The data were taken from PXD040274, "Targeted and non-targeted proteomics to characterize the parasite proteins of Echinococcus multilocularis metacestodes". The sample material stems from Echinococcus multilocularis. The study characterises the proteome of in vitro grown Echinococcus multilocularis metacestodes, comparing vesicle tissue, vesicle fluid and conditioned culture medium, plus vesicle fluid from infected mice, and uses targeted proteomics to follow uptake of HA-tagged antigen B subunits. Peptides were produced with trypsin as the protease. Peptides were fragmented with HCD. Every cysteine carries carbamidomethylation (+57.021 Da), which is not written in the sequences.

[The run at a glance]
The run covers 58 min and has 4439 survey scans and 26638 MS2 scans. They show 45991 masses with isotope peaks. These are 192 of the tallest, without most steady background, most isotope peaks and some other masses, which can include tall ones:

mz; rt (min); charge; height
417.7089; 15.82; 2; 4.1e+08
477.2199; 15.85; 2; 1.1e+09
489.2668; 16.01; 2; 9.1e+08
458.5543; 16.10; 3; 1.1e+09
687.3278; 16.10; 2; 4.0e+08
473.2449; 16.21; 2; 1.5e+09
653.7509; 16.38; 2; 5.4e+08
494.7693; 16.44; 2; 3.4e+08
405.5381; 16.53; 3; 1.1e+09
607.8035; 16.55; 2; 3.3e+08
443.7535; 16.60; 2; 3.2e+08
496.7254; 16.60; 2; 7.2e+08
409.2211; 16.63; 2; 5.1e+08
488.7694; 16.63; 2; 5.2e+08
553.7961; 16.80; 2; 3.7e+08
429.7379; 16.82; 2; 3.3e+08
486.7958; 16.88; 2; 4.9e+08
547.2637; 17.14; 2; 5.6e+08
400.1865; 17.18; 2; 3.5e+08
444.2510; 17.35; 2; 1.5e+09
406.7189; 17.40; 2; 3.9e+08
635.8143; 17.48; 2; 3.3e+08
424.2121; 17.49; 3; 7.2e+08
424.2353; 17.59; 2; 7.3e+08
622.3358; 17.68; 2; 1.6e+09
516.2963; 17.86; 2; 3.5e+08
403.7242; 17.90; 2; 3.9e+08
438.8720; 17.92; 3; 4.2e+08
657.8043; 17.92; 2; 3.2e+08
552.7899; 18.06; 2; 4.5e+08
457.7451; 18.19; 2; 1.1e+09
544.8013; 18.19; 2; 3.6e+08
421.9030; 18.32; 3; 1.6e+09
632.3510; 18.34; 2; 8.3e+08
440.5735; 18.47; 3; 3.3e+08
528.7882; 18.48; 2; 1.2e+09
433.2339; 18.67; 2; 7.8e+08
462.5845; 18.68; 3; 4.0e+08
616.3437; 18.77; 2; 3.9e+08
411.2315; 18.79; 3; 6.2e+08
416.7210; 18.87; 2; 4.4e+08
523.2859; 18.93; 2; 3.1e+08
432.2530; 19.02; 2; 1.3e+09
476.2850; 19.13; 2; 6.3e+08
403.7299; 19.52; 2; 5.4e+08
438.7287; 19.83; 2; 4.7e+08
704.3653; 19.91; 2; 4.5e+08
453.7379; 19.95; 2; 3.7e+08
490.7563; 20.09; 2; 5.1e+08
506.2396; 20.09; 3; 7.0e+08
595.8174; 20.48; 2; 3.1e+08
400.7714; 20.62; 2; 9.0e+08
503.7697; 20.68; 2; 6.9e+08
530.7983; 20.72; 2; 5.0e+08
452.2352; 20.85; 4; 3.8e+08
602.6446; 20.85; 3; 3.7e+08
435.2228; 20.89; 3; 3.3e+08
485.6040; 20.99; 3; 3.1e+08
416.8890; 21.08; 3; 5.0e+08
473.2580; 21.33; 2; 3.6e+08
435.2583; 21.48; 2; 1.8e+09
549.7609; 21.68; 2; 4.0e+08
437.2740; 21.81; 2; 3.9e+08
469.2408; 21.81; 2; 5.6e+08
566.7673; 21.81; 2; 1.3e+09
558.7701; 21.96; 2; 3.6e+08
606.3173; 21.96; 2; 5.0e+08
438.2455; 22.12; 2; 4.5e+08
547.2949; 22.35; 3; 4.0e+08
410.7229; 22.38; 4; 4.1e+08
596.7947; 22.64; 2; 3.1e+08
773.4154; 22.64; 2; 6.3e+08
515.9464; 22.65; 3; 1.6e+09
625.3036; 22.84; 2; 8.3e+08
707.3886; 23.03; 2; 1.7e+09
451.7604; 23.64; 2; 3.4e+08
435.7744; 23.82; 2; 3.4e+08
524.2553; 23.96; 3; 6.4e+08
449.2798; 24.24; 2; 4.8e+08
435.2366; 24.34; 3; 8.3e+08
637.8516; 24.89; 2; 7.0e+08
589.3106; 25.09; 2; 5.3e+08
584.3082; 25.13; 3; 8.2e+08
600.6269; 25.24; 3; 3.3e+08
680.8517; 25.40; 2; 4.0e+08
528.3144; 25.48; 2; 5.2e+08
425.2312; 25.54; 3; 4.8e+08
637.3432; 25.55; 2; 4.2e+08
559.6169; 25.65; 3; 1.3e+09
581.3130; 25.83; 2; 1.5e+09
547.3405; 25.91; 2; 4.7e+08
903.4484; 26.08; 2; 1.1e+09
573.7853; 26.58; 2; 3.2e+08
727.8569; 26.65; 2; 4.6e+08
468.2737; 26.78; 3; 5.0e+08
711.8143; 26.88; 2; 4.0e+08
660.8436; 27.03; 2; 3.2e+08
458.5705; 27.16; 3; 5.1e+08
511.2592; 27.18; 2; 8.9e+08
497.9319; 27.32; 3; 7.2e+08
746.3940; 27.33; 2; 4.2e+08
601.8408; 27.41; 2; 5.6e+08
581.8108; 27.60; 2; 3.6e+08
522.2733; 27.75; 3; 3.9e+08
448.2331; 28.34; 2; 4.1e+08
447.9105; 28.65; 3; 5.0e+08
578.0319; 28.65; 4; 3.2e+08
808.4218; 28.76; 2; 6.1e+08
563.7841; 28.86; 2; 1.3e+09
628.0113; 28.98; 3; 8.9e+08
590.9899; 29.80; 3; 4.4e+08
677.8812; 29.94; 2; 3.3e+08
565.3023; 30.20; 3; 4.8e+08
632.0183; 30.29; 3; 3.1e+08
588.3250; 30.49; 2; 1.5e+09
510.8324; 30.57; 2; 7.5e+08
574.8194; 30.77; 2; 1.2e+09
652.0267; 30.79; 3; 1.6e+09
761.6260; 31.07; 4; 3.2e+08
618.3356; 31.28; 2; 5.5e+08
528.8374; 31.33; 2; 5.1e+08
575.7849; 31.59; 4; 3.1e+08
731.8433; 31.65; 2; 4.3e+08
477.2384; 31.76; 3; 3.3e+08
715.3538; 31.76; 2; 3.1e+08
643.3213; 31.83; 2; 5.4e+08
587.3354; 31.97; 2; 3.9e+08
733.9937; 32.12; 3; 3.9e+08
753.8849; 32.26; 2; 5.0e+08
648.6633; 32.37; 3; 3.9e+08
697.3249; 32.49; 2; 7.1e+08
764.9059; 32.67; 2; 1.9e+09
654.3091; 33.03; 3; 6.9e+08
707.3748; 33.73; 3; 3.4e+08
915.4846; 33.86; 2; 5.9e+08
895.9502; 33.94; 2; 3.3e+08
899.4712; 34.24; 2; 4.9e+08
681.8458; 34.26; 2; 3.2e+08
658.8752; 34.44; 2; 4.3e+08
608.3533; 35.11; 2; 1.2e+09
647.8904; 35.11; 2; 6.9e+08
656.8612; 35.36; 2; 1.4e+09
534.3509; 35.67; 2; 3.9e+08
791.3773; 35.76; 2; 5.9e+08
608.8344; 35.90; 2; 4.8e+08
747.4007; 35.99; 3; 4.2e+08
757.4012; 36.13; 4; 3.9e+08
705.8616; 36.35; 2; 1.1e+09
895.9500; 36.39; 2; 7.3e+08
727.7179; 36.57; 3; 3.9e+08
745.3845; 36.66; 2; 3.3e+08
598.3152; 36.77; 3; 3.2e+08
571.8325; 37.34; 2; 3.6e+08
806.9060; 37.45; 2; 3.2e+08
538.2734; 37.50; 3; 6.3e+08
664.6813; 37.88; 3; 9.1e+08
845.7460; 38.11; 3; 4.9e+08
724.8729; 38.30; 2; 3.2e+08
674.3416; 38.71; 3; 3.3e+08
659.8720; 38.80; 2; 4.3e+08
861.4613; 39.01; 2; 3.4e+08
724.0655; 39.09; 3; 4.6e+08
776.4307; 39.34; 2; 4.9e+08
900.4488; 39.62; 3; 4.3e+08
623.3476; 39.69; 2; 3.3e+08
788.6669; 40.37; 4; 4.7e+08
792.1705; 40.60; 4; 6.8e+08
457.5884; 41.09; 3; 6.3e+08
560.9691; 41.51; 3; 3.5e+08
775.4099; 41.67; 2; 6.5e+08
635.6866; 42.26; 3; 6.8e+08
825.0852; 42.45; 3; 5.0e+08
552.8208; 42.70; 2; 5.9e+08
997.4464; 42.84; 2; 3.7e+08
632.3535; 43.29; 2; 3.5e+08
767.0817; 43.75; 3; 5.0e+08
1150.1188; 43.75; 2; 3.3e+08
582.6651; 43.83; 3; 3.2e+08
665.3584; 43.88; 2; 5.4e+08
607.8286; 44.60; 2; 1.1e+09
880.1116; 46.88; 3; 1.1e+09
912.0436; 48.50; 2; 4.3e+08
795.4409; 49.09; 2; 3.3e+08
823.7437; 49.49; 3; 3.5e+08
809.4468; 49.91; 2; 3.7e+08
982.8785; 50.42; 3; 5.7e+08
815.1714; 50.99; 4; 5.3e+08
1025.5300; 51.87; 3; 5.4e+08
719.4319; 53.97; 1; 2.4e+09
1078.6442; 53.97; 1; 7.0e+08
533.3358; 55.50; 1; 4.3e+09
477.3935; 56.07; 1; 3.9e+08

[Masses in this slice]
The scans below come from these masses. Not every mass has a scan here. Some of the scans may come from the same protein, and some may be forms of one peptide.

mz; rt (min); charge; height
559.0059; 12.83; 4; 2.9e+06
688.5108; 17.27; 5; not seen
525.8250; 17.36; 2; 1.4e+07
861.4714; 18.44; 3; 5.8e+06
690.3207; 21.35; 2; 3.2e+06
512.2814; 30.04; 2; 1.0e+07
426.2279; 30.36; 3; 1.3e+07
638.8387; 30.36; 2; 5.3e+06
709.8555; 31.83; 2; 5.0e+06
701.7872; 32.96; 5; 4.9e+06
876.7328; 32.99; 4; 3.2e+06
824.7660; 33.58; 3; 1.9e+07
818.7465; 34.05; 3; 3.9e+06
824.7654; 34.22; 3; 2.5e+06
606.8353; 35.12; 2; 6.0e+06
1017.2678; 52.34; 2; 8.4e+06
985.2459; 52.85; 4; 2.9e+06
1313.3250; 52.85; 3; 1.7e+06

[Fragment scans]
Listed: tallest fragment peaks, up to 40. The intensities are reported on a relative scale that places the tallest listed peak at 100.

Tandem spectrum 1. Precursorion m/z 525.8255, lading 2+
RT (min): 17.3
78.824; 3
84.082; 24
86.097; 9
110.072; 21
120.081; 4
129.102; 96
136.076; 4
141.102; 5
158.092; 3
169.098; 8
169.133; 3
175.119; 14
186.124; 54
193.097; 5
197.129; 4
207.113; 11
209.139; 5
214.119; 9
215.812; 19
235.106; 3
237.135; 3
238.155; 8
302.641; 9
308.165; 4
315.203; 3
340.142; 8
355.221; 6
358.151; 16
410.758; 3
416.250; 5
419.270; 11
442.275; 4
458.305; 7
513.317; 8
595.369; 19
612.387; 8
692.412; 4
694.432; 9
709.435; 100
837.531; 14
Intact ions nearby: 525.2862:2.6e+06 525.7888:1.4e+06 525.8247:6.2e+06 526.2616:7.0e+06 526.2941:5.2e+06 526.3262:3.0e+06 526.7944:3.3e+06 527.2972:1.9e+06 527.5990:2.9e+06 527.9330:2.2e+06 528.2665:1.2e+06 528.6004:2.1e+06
Fragment assignments: 175.12 y1 +R | 442.28 y4 +GPL | 513.32 y5 +A | 612.39 y6 +V | 709.44 y7 +P | 355.22 y7^2 | 837.53 y8 +K | 419.27 y8^2 | 214.12 b2 +NV | 158.09 y1-NH3 | 692.41 y7-NH3 | 410.76 y8-NH3^2 | 186.12 a2 | 169.13 int. PV-CO | 197.13 int. PV | 84.08 K-NH3 immonium | 86.10 L/I immonium
Rank 1: NVKPVAGPLR
Match probability: 0.99
Source protein: Vacuolar protein sorting associated protein VTA1 (A0A068YAL4)

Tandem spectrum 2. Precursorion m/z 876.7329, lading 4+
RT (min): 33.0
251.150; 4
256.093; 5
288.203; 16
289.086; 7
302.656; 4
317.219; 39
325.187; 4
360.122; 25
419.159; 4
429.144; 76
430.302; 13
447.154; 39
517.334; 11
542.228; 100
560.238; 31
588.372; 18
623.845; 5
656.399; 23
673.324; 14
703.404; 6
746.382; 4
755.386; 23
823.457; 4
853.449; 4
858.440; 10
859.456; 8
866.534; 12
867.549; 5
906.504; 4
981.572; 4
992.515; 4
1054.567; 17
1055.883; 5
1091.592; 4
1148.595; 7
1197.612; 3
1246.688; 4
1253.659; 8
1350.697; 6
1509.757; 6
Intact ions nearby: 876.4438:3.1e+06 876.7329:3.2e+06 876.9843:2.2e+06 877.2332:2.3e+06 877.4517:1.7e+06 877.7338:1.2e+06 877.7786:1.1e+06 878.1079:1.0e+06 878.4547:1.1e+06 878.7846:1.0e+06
Fragment assignments: 656.40 y6 | 866.53 y8 +PL | 981.57 y9 +D | 1246.69 y11 +HQ | 623.85 y11^2 | 906.50 y17^2 | 1054.57 y31^3 | 325.19 b3-NH3
Rank 1: NVKPVAGPLREGDASVTPNIAGLHQDPLPPTTIK selected as M+1
Match probability: 0.60
Runners-up: something unlisted (prob. 0.40)
Source protein: Vacuolar protein sorting associated protein VTA1 (A0A068YAL4), if the peptide is right

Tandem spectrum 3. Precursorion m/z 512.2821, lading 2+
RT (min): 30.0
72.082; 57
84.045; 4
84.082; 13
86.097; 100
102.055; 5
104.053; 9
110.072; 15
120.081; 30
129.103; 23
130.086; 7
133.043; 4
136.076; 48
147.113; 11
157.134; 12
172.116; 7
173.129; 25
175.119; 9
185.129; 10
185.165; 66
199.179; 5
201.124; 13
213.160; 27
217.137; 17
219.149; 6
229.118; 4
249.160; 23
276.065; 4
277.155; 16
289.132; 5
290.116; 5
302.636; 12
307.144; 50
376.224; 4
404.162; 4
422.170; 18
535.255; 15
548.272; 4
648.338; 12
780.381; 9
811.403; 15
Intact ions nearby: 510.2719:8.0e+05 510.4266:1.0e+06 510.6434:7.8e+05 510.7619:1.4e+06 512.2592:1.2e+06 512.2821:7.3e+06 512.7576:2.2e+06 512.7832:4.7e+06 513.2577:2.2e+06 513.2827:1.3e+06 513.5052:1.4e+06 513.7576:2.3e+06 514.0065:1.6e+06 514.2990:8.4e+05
Fragment assignments: 147.11 y1 +K | 307.14 y2 +C | 422.17 y3 +D | 535.26 y4 +I | 648.34 y5 +L | 811.40 y6 +Y | 213.16 b2 +VL | 376.22 b3 +Y | 129.10 y1-H2O | 130.09 y1-NH3 | 289.13 y2-H2O | 290.12 y2-NH3 | 404.16 y3-H2O | 185.17 a2 | 201.12 int. ID-CO | 229.12 int. ID | 249.16 int. LY-CO | 276.07 int. DC | 277.16 int. LY | 72.08 V immonium | 84.08 K-NH3 immonium | 86.10 L/I immonium | 133.04 C(cam) immonium | 136.08 Y immonium
Rank 1: VLYLIDCK
Match probability: 0.99
Source protein: Vacuolar protein sorting associated protein VTA1 (A0A068YAL4)

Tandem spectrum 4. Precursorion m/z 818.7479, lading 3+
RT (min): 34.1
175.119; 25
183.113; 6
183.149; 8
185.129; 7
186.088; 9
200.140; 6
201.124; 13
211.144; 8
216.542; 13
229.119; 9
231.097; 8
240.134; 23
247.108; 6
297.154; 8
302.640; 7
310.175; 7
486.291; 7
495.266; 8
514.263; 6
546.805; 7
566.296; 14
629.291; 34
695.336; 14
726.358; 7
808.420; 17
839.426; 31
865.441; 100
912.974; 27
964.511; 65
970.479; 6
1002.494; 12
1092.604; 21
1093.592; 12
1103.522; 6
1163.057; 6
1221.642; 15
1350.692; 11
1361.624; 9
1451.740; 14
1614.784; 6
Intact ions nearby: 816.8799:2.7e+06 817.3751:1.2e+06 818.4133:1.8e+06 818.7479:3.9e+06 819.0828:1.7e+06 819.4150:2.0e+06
Fragment assignments: 175.12 y1 +R | 566.30 y4 +YVE | 695.34 y5 +E | 808.42 y6 +L | 865.44 y7 +G | 964.51 y8 +V | 1092.60 y9 +K | 546.81 y9^2 | 1221.64 y10 +E | 1350.69 y11 +E | 1451.74 y12 +T | 912.97 y15^2 +PLY | 970.48 y16^2 +D | 1163.06 y20^2 | 200.14 b2 +KA | 514.26 b5 +NAE | 629.29 b6 +D | 839.43 b8 +PL | 1002.49 b9 +Y | 1361.62 b12 +TEE | 183.11 b2-NH3 | 297.15 b3-NH3 | 183.15 int. PL-CO | 186.09 int. AN | 201.12 int. VE-CO | 211.14 int. PL | 229.12 int. VE | 231.10 int. TE
Rank 1: KANAEDPLYTEEKVGLEYVER selected as M+1
Match probability: 0.99
Source protein: Vacuolar protein sorting associated protein VTA1 (A0A068YAL4)

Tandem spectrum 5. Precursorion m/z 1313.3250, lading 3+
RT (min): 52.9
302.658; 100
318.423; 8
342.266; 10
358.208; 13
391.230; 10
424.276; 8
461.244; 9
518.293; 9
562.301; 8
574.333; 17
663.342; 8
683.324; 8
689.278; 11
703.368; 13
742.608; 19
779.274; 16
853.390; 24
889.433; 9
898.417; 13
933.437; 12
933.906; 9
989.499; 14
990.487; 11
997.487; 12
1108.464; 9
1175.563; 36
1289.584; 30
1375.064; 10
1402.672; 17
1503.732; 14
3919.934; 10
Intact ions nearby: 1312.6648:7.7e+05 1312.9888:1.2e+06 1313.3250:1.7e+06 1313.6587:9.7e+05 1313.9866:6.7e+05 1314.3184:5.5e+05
Fragment assignments: 461.24 y4 | 574.33 y5 +L | 703.37 y6 +E | 989.50 y9 +TNA | 1175.56 y11 +GE | 1289.58 y12 +N | 1402.67 y13 +L | 1503.73 y14 +T | 779.27 b8
Rank 1: DEAGDFGSPTLNSFLTAAALLEVLTLNGETNAELTNAR selected as M+2
Match probability: 0.55
Runners-up: something unlisted (prob. 0.45)
Source protein: Vacuolar protein sorting associated protein VTA1 (A0A068YAL4), if the peptide is right

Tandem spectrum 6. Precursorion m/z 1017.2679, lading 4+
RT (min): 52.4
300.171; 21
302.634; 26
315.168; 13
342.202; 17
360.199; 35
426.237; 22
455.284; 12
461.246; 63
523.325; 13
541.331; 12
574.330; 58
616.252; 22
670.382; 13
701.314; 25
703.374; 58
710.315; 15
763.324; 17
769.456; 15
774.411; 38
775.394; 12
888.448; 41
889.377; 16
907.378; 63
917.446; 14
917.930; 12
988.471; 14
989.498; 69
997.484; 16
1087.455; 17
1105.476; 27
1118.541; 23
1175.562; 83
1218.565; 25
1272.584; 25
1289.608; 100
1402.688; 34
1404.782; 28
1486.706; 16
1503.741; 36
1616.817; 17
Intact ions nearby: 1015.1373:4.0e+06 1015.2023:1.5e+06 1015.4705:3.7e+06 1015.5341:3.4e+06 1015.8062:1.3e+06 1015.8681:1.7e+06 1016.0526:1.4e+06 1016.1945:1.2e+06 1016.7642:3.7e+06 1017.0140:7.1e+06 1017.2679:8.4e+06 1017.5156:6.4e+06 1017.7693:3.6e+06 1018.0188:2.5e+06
Fragment assignments: 360.20 y3 +NAR | 461.25 y4 +T | 574.33 y5 +L | 703.37 y6 +E | 774.41 y7 +A | 888.45 y8 +N | 989.50 y9 +T | 1118.54 y10 +E | 1175.56 y11 +G | 1289.61 y12 +N | 1402.69 y13 +L | 1503.74 y14 +T | 1616.82 y15 +L | 616.25 b6 | 763.32 b7 +F | 907.38 b9 +GS | 1105.48 b11 +PT | 1218.57 b12 +L | 710.32 b14^2 +NS | 997.48 b20^2 | 1272.58 y12-NH3 | 1486.71 y14-NH3 | 701.31 b14-H2O^2 | 917.93 b18-NH3^2 | 988.47 b20-H2O^2 | 315.17 int. LNS | 342.20 int. LEV | 426.24 int. PTLN | 455.28 int. LLEV
Rank 1: KDEAGDFGSPTLNSFLTAAALLEVLTLNGETNAELTNAR selected as M+2
Match probability: 0.98
Source protein: Vacuolar protein sorting associated protein VTA1 (A0A068YAL4)

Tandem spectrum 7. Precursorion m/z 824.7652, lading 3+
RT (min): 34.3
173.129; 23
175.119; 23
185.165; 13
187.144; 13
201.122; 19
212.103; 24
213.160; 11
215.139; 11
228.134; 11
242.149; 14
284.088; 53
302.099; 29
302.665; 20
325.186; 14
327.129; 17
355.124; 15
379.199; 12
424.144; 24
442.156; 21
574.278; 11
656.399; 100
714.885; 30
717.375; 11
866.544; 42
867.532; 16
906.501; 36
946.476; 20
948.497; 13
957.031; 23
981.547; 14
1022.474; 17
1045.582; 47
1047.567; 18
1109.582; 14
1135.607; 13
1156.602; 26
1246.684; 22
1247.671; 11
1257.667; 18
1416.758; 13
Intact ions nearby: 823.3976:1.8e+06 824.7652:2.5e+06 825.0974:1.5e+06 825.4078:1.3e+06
Fragment assignments: 656.40 y6 | 866.54 y8 +PL | 981.55 y9 +D | 1246.68 y11 +HQ | 1416.76 y13 +GL | 906.50 y17^2 | 957.03 y18^2 +T | 302.10 b3 +EGD | 948.50 y18-NH3^2 | 284.09 b3-H2O | 355.12 b4-H2O | 442.16 b5-H2O | 173.13 int. VT-CO | 187.14 int. TI-CO | 201.12 int. VT | 212.10 int. PN | 215.14 int. TI | 228.13 int. NI | 242.15 int. IAG | 325.19 int. PNI
Rank 1: EGDASVTPNIAGLHQDPLPPTTIK selected as M+1
Match probability: 0.90
Source protein: Vacuolar protein sorting associated protein VTA1 (A0A068YAL4)

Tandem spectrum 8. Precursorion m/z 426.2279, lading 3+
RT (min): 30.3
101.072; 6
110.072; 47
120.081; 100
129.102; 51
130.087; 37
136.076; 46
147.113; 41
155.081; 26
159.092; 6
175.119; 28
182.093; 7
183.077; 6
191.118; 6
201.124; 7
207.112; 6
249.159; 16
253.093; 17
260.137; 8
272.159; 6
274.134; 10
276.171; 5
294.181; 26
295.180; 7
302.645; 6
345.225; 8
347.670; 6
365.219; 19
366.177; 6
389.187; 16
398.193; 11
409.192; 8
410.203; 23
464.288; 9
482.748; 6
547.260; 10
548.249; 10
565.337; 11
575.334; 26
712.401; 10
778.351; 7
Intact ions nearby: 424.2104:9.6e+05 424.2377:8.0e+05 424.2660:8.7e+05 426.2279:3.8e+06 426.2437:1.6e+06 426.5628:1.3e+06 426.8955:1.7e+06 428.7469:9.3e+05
Fragment assignments: 147.11 y1 +K | 294.18 y2 +F | 365.22 y3 +A | 464.29 y4 +V | 565.34 y5 +T | 712.40 y6 +F | 482.75 y8^2 +DH | 129.10 y1-H2O | 130.09 y1-NH3 | 276.17 y2-H2O | 182.09 b2-H2O | 183.08 b2-NH3 | 295.18 b3-H2O | 410.20 b4-H2O | 547.26 b5-H2O | 548.25 b5-NH3 | 274.13 b5-H2O^2 | 347.67 b6-H2O^2 | 398.19 b7-H2O^2 | 101.07 a1 | 201.12 int. TV | 253.09 int. DH | 272.16 int. TVA | 366.18 int. LDH | 110.07 H immonium | 120.08 F immonium
Rank 1: QALDHFTVAFK
Match probability: 0.99
Source protein: Vacuolar protein sorting associated protein VTA1 (A0A068YAL4)

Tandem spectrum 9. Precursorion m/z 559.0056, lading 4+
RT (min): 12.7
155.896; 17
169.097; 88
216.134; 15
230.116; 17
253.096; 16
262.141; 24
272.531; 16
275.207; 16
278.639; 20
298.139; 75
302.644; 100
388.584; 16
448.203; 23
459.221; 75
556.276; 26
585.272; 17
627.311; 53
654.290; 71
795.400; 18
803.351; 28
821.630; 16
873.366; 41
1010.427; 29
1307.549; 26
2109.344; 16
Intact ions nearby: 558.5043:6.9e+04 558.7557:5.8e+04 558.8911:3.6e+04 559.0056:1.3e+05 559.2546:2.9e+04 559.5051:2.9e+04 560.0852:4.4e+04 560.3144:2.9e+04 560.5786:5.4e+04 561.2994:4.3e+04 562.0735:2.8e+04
Fragment assignments: 262.14 y2 +DK | 448.20 y4 +GE | 585.27 y5 +H | 873.37 y9 | 1010.43 y10 +H | 1307.55 y13 +PAE | 654.29 y13^2 | 216.13 b2 +SK | 459.22 b4 +QD | 230.12 b4^2 | 556.28 b5 +P | 278.64 b5^2 | 627.31 b6 +A | 795.40 b8 +PA | 169.10 int. PA | 298.14 int. PAE
Rank 1: SKQDPAPAEPAEHGSGSHGEDK selected as M+2
Match probability: 0.99
Source protein: Vacuolar protein sorting associated protein VTA1 (A0A068YAL4)

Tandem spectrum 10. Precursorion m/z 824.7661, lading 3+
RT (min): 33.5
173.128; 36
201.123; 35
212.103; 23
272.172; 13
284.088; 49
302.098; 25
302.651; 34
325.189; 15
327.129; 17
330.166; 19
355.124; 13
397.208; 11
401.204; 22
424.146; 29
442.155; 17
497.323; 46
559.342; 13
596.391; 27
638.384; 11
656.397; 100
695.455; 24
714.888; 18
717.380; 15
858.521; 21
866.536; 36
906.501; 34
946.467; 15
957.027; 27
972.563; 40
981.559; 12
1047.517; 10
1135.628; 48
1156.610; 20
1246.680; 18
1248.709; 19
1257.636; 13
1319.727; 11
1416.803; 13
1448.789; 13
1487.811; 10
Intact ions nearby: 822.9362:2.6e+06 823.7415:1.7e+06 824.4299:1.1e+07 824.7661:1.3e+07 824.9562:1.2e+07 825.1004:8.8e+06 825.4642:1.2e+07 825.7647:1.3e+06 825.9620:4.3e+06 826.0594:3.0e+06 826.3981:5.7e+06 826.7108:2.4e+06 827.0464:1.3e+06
Fragment assignments: 559.34 y5 | 656.40 y6 +P | 866.54 y8 +PL | 981.56 y9 +D | 1246.68 y11 +HQ | 1487.81 y14 +AGL | 906.50 y17^2 +PNI | 957.03 y18^2 +T | 302.10 b3 +EGD | 638.38 y6-H2O | 284.09 b3-H2O | 355.12 b4-H2O | 442.16 b5-H2O | 1047.52 b21-NH3^2 | 325.19 int. PNI | 397.21 int. PPTT
Rank 1: EGDASVTPNIAGLHQDPLPPTTIK selected as M+1
Match probability: 0.90
Source protein: Vacuolar protein sorting associated protein VTA1 (A0A068YAL4)

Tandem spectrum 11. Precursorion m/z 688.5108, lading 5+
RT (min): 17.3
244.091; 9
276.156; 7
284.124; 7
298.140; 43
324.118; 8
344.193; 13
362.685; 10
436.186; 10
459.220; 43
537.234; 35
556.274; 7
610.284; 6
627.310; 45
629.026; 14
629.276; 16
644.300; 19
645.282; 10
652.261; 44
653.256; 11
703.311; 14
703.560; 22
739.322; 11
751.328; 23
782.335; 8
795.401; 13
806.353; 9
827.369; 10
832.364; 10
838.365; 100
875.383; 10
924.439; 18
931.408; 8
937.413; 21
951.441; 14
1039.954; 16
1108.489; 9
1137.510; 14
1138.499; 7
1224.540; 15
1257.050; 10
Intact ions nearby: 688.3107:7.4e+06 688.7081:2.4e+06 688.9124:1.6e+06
Fragment assignments: 276.16 y2 +EK | 436.19 y3 +C | 537.23 y4 +T | 652.26 y5 +D | 751.33 y6 +V | 838.37 y7 +S | 951.44 y8 +L | 1137.51 y10 +GE | 1224.54 y11 +S | 827.37 y15^2 | 1039.95 y20^2 | 1108.49 y21^2 +H | 739.32 y21^3 | 782.34 y22^3 +E | 1257.05 y24^2 +PA | 937.41 y27^3 +PAE | 344.19 b3 +SKQ | 459.22 b4 +D | 556.27 b5 +P | 627.31 b6 +A | 362.69 b7^2 +P | 795.40 b8 +A | 924.44 b9 +E | 610.28 b6-NH3 | 244.09 int. QD | 284.12 int. DPA | 298.14 int. PAE
Rank 1: SKQDPAPAEPAEHGSGSHGEDKSGELSVDTCEK selected as M+2
Match probability: 0.99
Source protein: Vacuolar protein sorting associated protein VTA1 (A0A068YAL4)

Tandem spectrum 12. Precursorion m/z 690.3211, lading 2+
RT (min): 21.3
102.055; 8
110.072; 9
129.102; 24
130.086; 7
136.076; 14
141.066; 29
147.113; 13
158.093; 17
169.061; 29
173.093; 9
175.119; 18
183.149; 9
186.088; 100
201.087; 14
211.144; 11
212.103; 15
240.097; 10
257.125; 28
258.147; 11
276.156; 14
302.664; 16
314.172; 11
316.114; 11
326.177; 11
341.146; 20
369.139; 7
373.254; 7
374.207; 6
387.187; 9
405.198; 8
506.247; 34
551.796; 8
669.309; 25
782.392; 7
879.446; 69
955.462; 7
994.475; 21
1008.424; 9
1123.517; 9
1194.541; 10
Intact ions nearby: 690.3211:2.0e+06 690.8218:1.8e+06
Fragment assignments: 147.11 y1 +K | 276.16 y2 +E | 405.20 y3 +E | 506.25 y4 +T | 669.31 y5 +Y | 782.39 y6 +L | 879.45 y7 +P | 994.48 y8 +D | 1123.52 y9 +E | 1194.54 y10 +A | 186.09 b2 +AN | 257.13 b3 +A | 129.10 y1-H2O | 130.09 y1-NH3 | 258.15 y2-H2O | 387.19 y3-H2O | 169.06 b2-NH3 | 240.10 b3-NH3 | 369.14 b4-NH3 | 158.09 a2 | 173.09 int. AE-CO | 183.15 int. PL-CO | 201.09 int. AE | 211.14 int. PL | 316.11 int. AED | 374.21 int. PLY | 102.06 E immonium | 136.08 Y immonium
Rank 1: ANAEDPLYTEEK
Match probability: 0.99
Source protein: Vacuolar protein sorting associated protein VTA1 (A0A068YAL4)

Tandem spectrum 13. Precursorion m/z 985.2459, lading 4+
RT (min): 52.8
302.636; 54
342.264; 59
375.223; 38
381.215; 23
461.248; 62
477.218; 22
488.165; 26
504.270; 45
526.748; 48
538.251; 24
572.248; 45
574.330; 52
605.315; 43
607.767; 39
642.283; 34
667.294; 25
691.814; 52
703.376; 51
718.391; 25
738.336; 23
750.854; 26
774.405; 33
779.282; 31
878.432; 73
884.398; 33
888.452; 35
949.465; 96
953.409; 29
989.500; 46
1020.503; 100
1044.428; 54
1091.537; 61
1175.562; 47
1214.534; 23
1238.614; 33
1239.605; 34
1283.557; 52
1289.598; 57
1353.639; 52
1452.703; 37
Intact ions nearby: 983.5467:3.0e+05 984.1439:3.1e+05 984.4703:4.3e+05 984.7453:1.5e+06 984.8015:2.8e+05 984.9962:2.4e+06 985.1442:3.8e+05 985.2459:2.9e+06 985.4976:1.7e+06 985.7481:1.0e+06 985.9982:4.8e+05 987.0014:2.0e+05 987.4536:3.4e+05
Fragment assignments: 461.25 y4 | 574.33 y5 +L | 703.38 y6 +E | 774.41 y7 +A | 888.45 y8 +N | 989.50 y9 +T | 1175.56 y11 +GE | 1289.60 y12 +N | 488.17 b5 | 779.28 b8 +FGS
Rank 1: DEAGDFGSPTLNSFLTAAALLEVLTLNGETNAELTNAR selected as M+2
Match probability: 0.85
Runners-up: something unlisted (prob. 0.15)
Source protein: Vacuolar protein sorting associated protein VTA1 (A0A068YAL4)

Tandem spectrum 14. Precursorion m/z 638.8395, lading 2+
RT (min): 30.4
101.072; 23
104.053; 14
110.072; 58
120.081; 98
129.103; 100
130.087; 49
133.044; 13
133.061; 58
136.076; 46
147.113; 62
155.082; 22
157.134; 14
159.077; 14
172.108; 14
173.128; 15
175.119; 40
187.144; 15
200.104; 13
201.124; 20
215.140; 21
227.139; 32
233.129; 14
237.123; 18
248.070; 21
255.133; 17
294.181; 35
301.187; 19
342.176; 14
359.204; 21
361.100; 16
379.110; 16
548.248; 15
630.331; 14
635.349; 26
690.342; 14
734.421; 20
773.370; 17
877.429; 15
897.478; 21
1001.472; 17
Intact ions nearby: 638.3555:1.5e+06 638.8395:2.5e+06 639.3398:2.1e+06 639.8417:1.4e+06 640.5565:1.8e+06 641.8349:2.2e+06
Fragment assignments: 147.11 y1 +K | 294.18 y2 +F | 200.10 b2 +QA | 129.10 y1-H2O | 130.09 y1-NH3 | 548.25 b5-NH3 | 101.07 a1 | 172.11 a2 | 630.33 parent-NH3^2 | 110.07 H immonium | 120.08 F immonium
Rank 1: QALDHFTVAFK
Match probability: 0.90
Source protein: Vacuolar protein sorting associated protein VTA1 (A0A068YAL4)

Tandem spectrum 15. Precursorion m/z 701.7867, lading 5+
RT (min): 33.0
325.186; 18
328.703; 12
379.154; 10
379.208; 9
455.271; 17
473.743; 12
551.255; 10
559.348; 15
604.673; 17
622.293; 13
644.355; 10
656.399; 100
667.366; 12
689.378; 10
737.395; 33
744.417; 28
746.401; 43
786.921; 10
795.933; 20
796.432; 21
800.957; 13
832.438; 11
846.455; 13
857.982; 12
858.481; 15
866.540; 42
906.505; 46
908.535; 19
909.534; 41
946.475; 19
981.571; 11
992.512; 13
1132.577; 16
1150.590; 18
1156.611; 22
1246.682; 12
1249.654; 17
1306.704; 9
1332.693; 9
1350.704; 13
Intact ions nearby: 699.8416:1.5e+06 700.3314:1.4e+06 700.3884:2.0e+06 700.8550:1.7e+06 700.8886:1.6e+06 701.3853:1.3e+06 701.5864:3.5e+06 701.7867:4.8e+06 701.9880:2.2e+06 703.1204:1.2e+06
Fragment assignments: 559.35 y5 | 656.40 y6 +P | 328.70 y6^2 | 866.54 y8 +PL | 981.57 y9 +D | 1246.68 y11 +HQ | 744.42 y14^2 +AGL | 800.96 y15^2 +I | 857.98 y16^2 +N | 906.51 y17^2 +P | 604.67 y17^3 | 667.37 b13^2 | 746.40 b15^2 +AS | 795.93 b16^2 +V | 846.46 b17^2 +T | 325.19 b3-NH3 | 737.40 b15-H2O^2 | 379.21 int. LHQ | 796.43 b16^2 iso1 | 858.48 y16^2 iso1
Rank 1: NVKPVAGPLREGDASVTPNIAGLHQDPLPPTTIK selected as M+2
Match probability: 0.90
Source protein: Vacuolar protein sorting associated protein VTA1 (A0A068YAL4)

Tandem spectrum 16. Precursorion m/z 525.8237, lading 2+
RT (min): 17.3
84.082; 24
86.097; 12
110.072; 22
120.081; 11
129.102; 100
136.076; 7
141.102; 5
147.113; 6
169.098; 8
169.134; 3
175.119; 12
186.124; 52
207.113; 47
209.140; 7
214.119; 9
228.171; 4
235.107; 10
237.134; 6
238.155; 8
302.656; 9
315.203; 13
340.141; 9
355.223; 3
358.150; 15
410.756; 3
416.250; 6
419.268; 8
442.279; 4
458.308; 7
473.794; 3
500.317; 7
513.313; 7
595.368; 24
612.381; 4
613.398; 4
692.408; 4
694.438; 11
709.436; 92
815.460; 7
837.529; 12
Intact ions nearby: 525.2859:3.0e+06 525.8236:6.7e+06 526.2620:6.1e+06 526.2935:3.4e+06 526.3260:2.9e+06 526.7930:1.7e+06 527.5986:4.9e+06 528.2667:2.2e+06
The same precursor as scan 1 and at about the same time. The peaks in common include that scan's y1, y4, y5, y6, y7, y7^2, y8 and y8^2.
Fragment assignments: 175.12 y1 +R | 442.28 y4 +GPL | 513.31 y5 +A | 612.38 y6 +V | 709.44 y7 +P | 355.22 y7^2 | 837.53 y8 +K | 419.27 y8^2 | 214.12 b2 +NV | 692.41 y7-NH3 | 410.76 y8-NH3^2 | 186.12 a2 | 84.08 K-NH3 immonium | 86.10 L/I immonium
Rank 1: NVKPVAGPLR
Match probability: 0.99
Source protein: Vacuolar protein sorting associated protein VTA1 (A0A068YAL4)

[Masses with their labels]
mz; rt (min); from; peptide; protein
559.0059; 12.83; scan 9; SKQDPAPAEPAEHGSGSHGEDK selected as M+2; Vacuolar protein sorting associated protein VTA1 (A0A068YAL4)
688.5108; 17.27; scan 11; SKQDPAPAEPAEHGSGSHGEDKSGELSVDTCEK selected as M+2; Vacuolar protein sorting associated protein VTA1 (A0A068YAL4)
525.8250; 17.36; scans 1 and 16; NVKPVAGPLR; Vacuolar protein sorting associated protein VTA1 (A0A068YAL4)
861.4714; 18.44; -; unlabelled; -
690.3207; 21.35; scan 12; ANAEDPLYTEEK; Vacuolar protein sorting associated protein VTA1 (A0A068YAL4)
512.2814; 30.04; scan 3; VLYLIDCK; Vacuolar protein sorting associated protein VTA1 (A0A068YAL4)
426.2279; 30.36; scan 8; QALDHFTVAFK; Vacuolar protein sorting associated protein VTA1 (A0A068YAL4)
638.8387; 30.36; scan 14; QALDHFTVAFK; Vacuolar protein sorting associated protein VTA1 (A0A068YAL4)
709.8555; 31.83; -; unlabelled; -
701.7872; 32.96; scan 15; NVKPVAGPLREGDASVTPNIAGLHQDPLPPTTIK selected as M+2; Vacuolar protein sorting associated protein VTA1 (A0A068YAL4)
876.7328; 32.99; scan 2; NVKPVAGPLREGDASVTPNIAGLHQDPLPPTTIK selected as M+1 (uncertain); Vacuolar protein sorting associated protein VTA1 (A0A068YAL4), if the peptide is right
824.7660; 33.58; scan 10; EGDASVTPNIAGLHQDPLPPTTIK selected as M+1; Vacuolar protein sorting associated protein VTA1 (A0A068YAL4)
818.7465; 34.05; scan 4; KANAEDPLYTEEKVGLEYVER selected as M+1; Vacuolar protein sorting associated protein VTA1 (A0A068YAL4)
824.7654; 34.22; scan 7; EGDASVTPNIAGLHQDPLPPTTIK selected as M+1; Vacuolar protein sorting associated protein VTA1 (A0A068YAL4)
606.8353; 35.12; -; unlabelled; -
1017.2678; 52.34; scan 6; KDEAGDFGSPTLNSFLTAAALLEVLTLNGETNAELTNAR selected as M+2; Vacuolar protein sorting associated protein VTA1 (A0A068YAL4)
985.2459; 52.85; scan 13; DEAGDFGSPTLNSFLTAAALLEVLTLNGETNAELTNAR selected as M+2; Vacuolar protein sorting associated protein VTA1 (A0A068YAL4)
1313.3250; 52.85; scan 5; DEAGDFGSPTLNSFLTAAALLEVLTLNGETNAELTNAR selected as M+2 (uncertain); Vacuolar protein sorting associated protein VTA1 (A0A068YAL4), if the peptide is right

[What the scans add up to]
- Scans 1, 3, 4, 6, 7, 8, 9, 10, 11, 12, 13, 14, 15 and 16: 11 peptides of Vacuolar protein sorting associated protein VTA1 (A0A068YAL4). These scans cover residues 68-138, 145-152 and 155-221 of its 255 residues. Scans 2 and 5 may belong here too.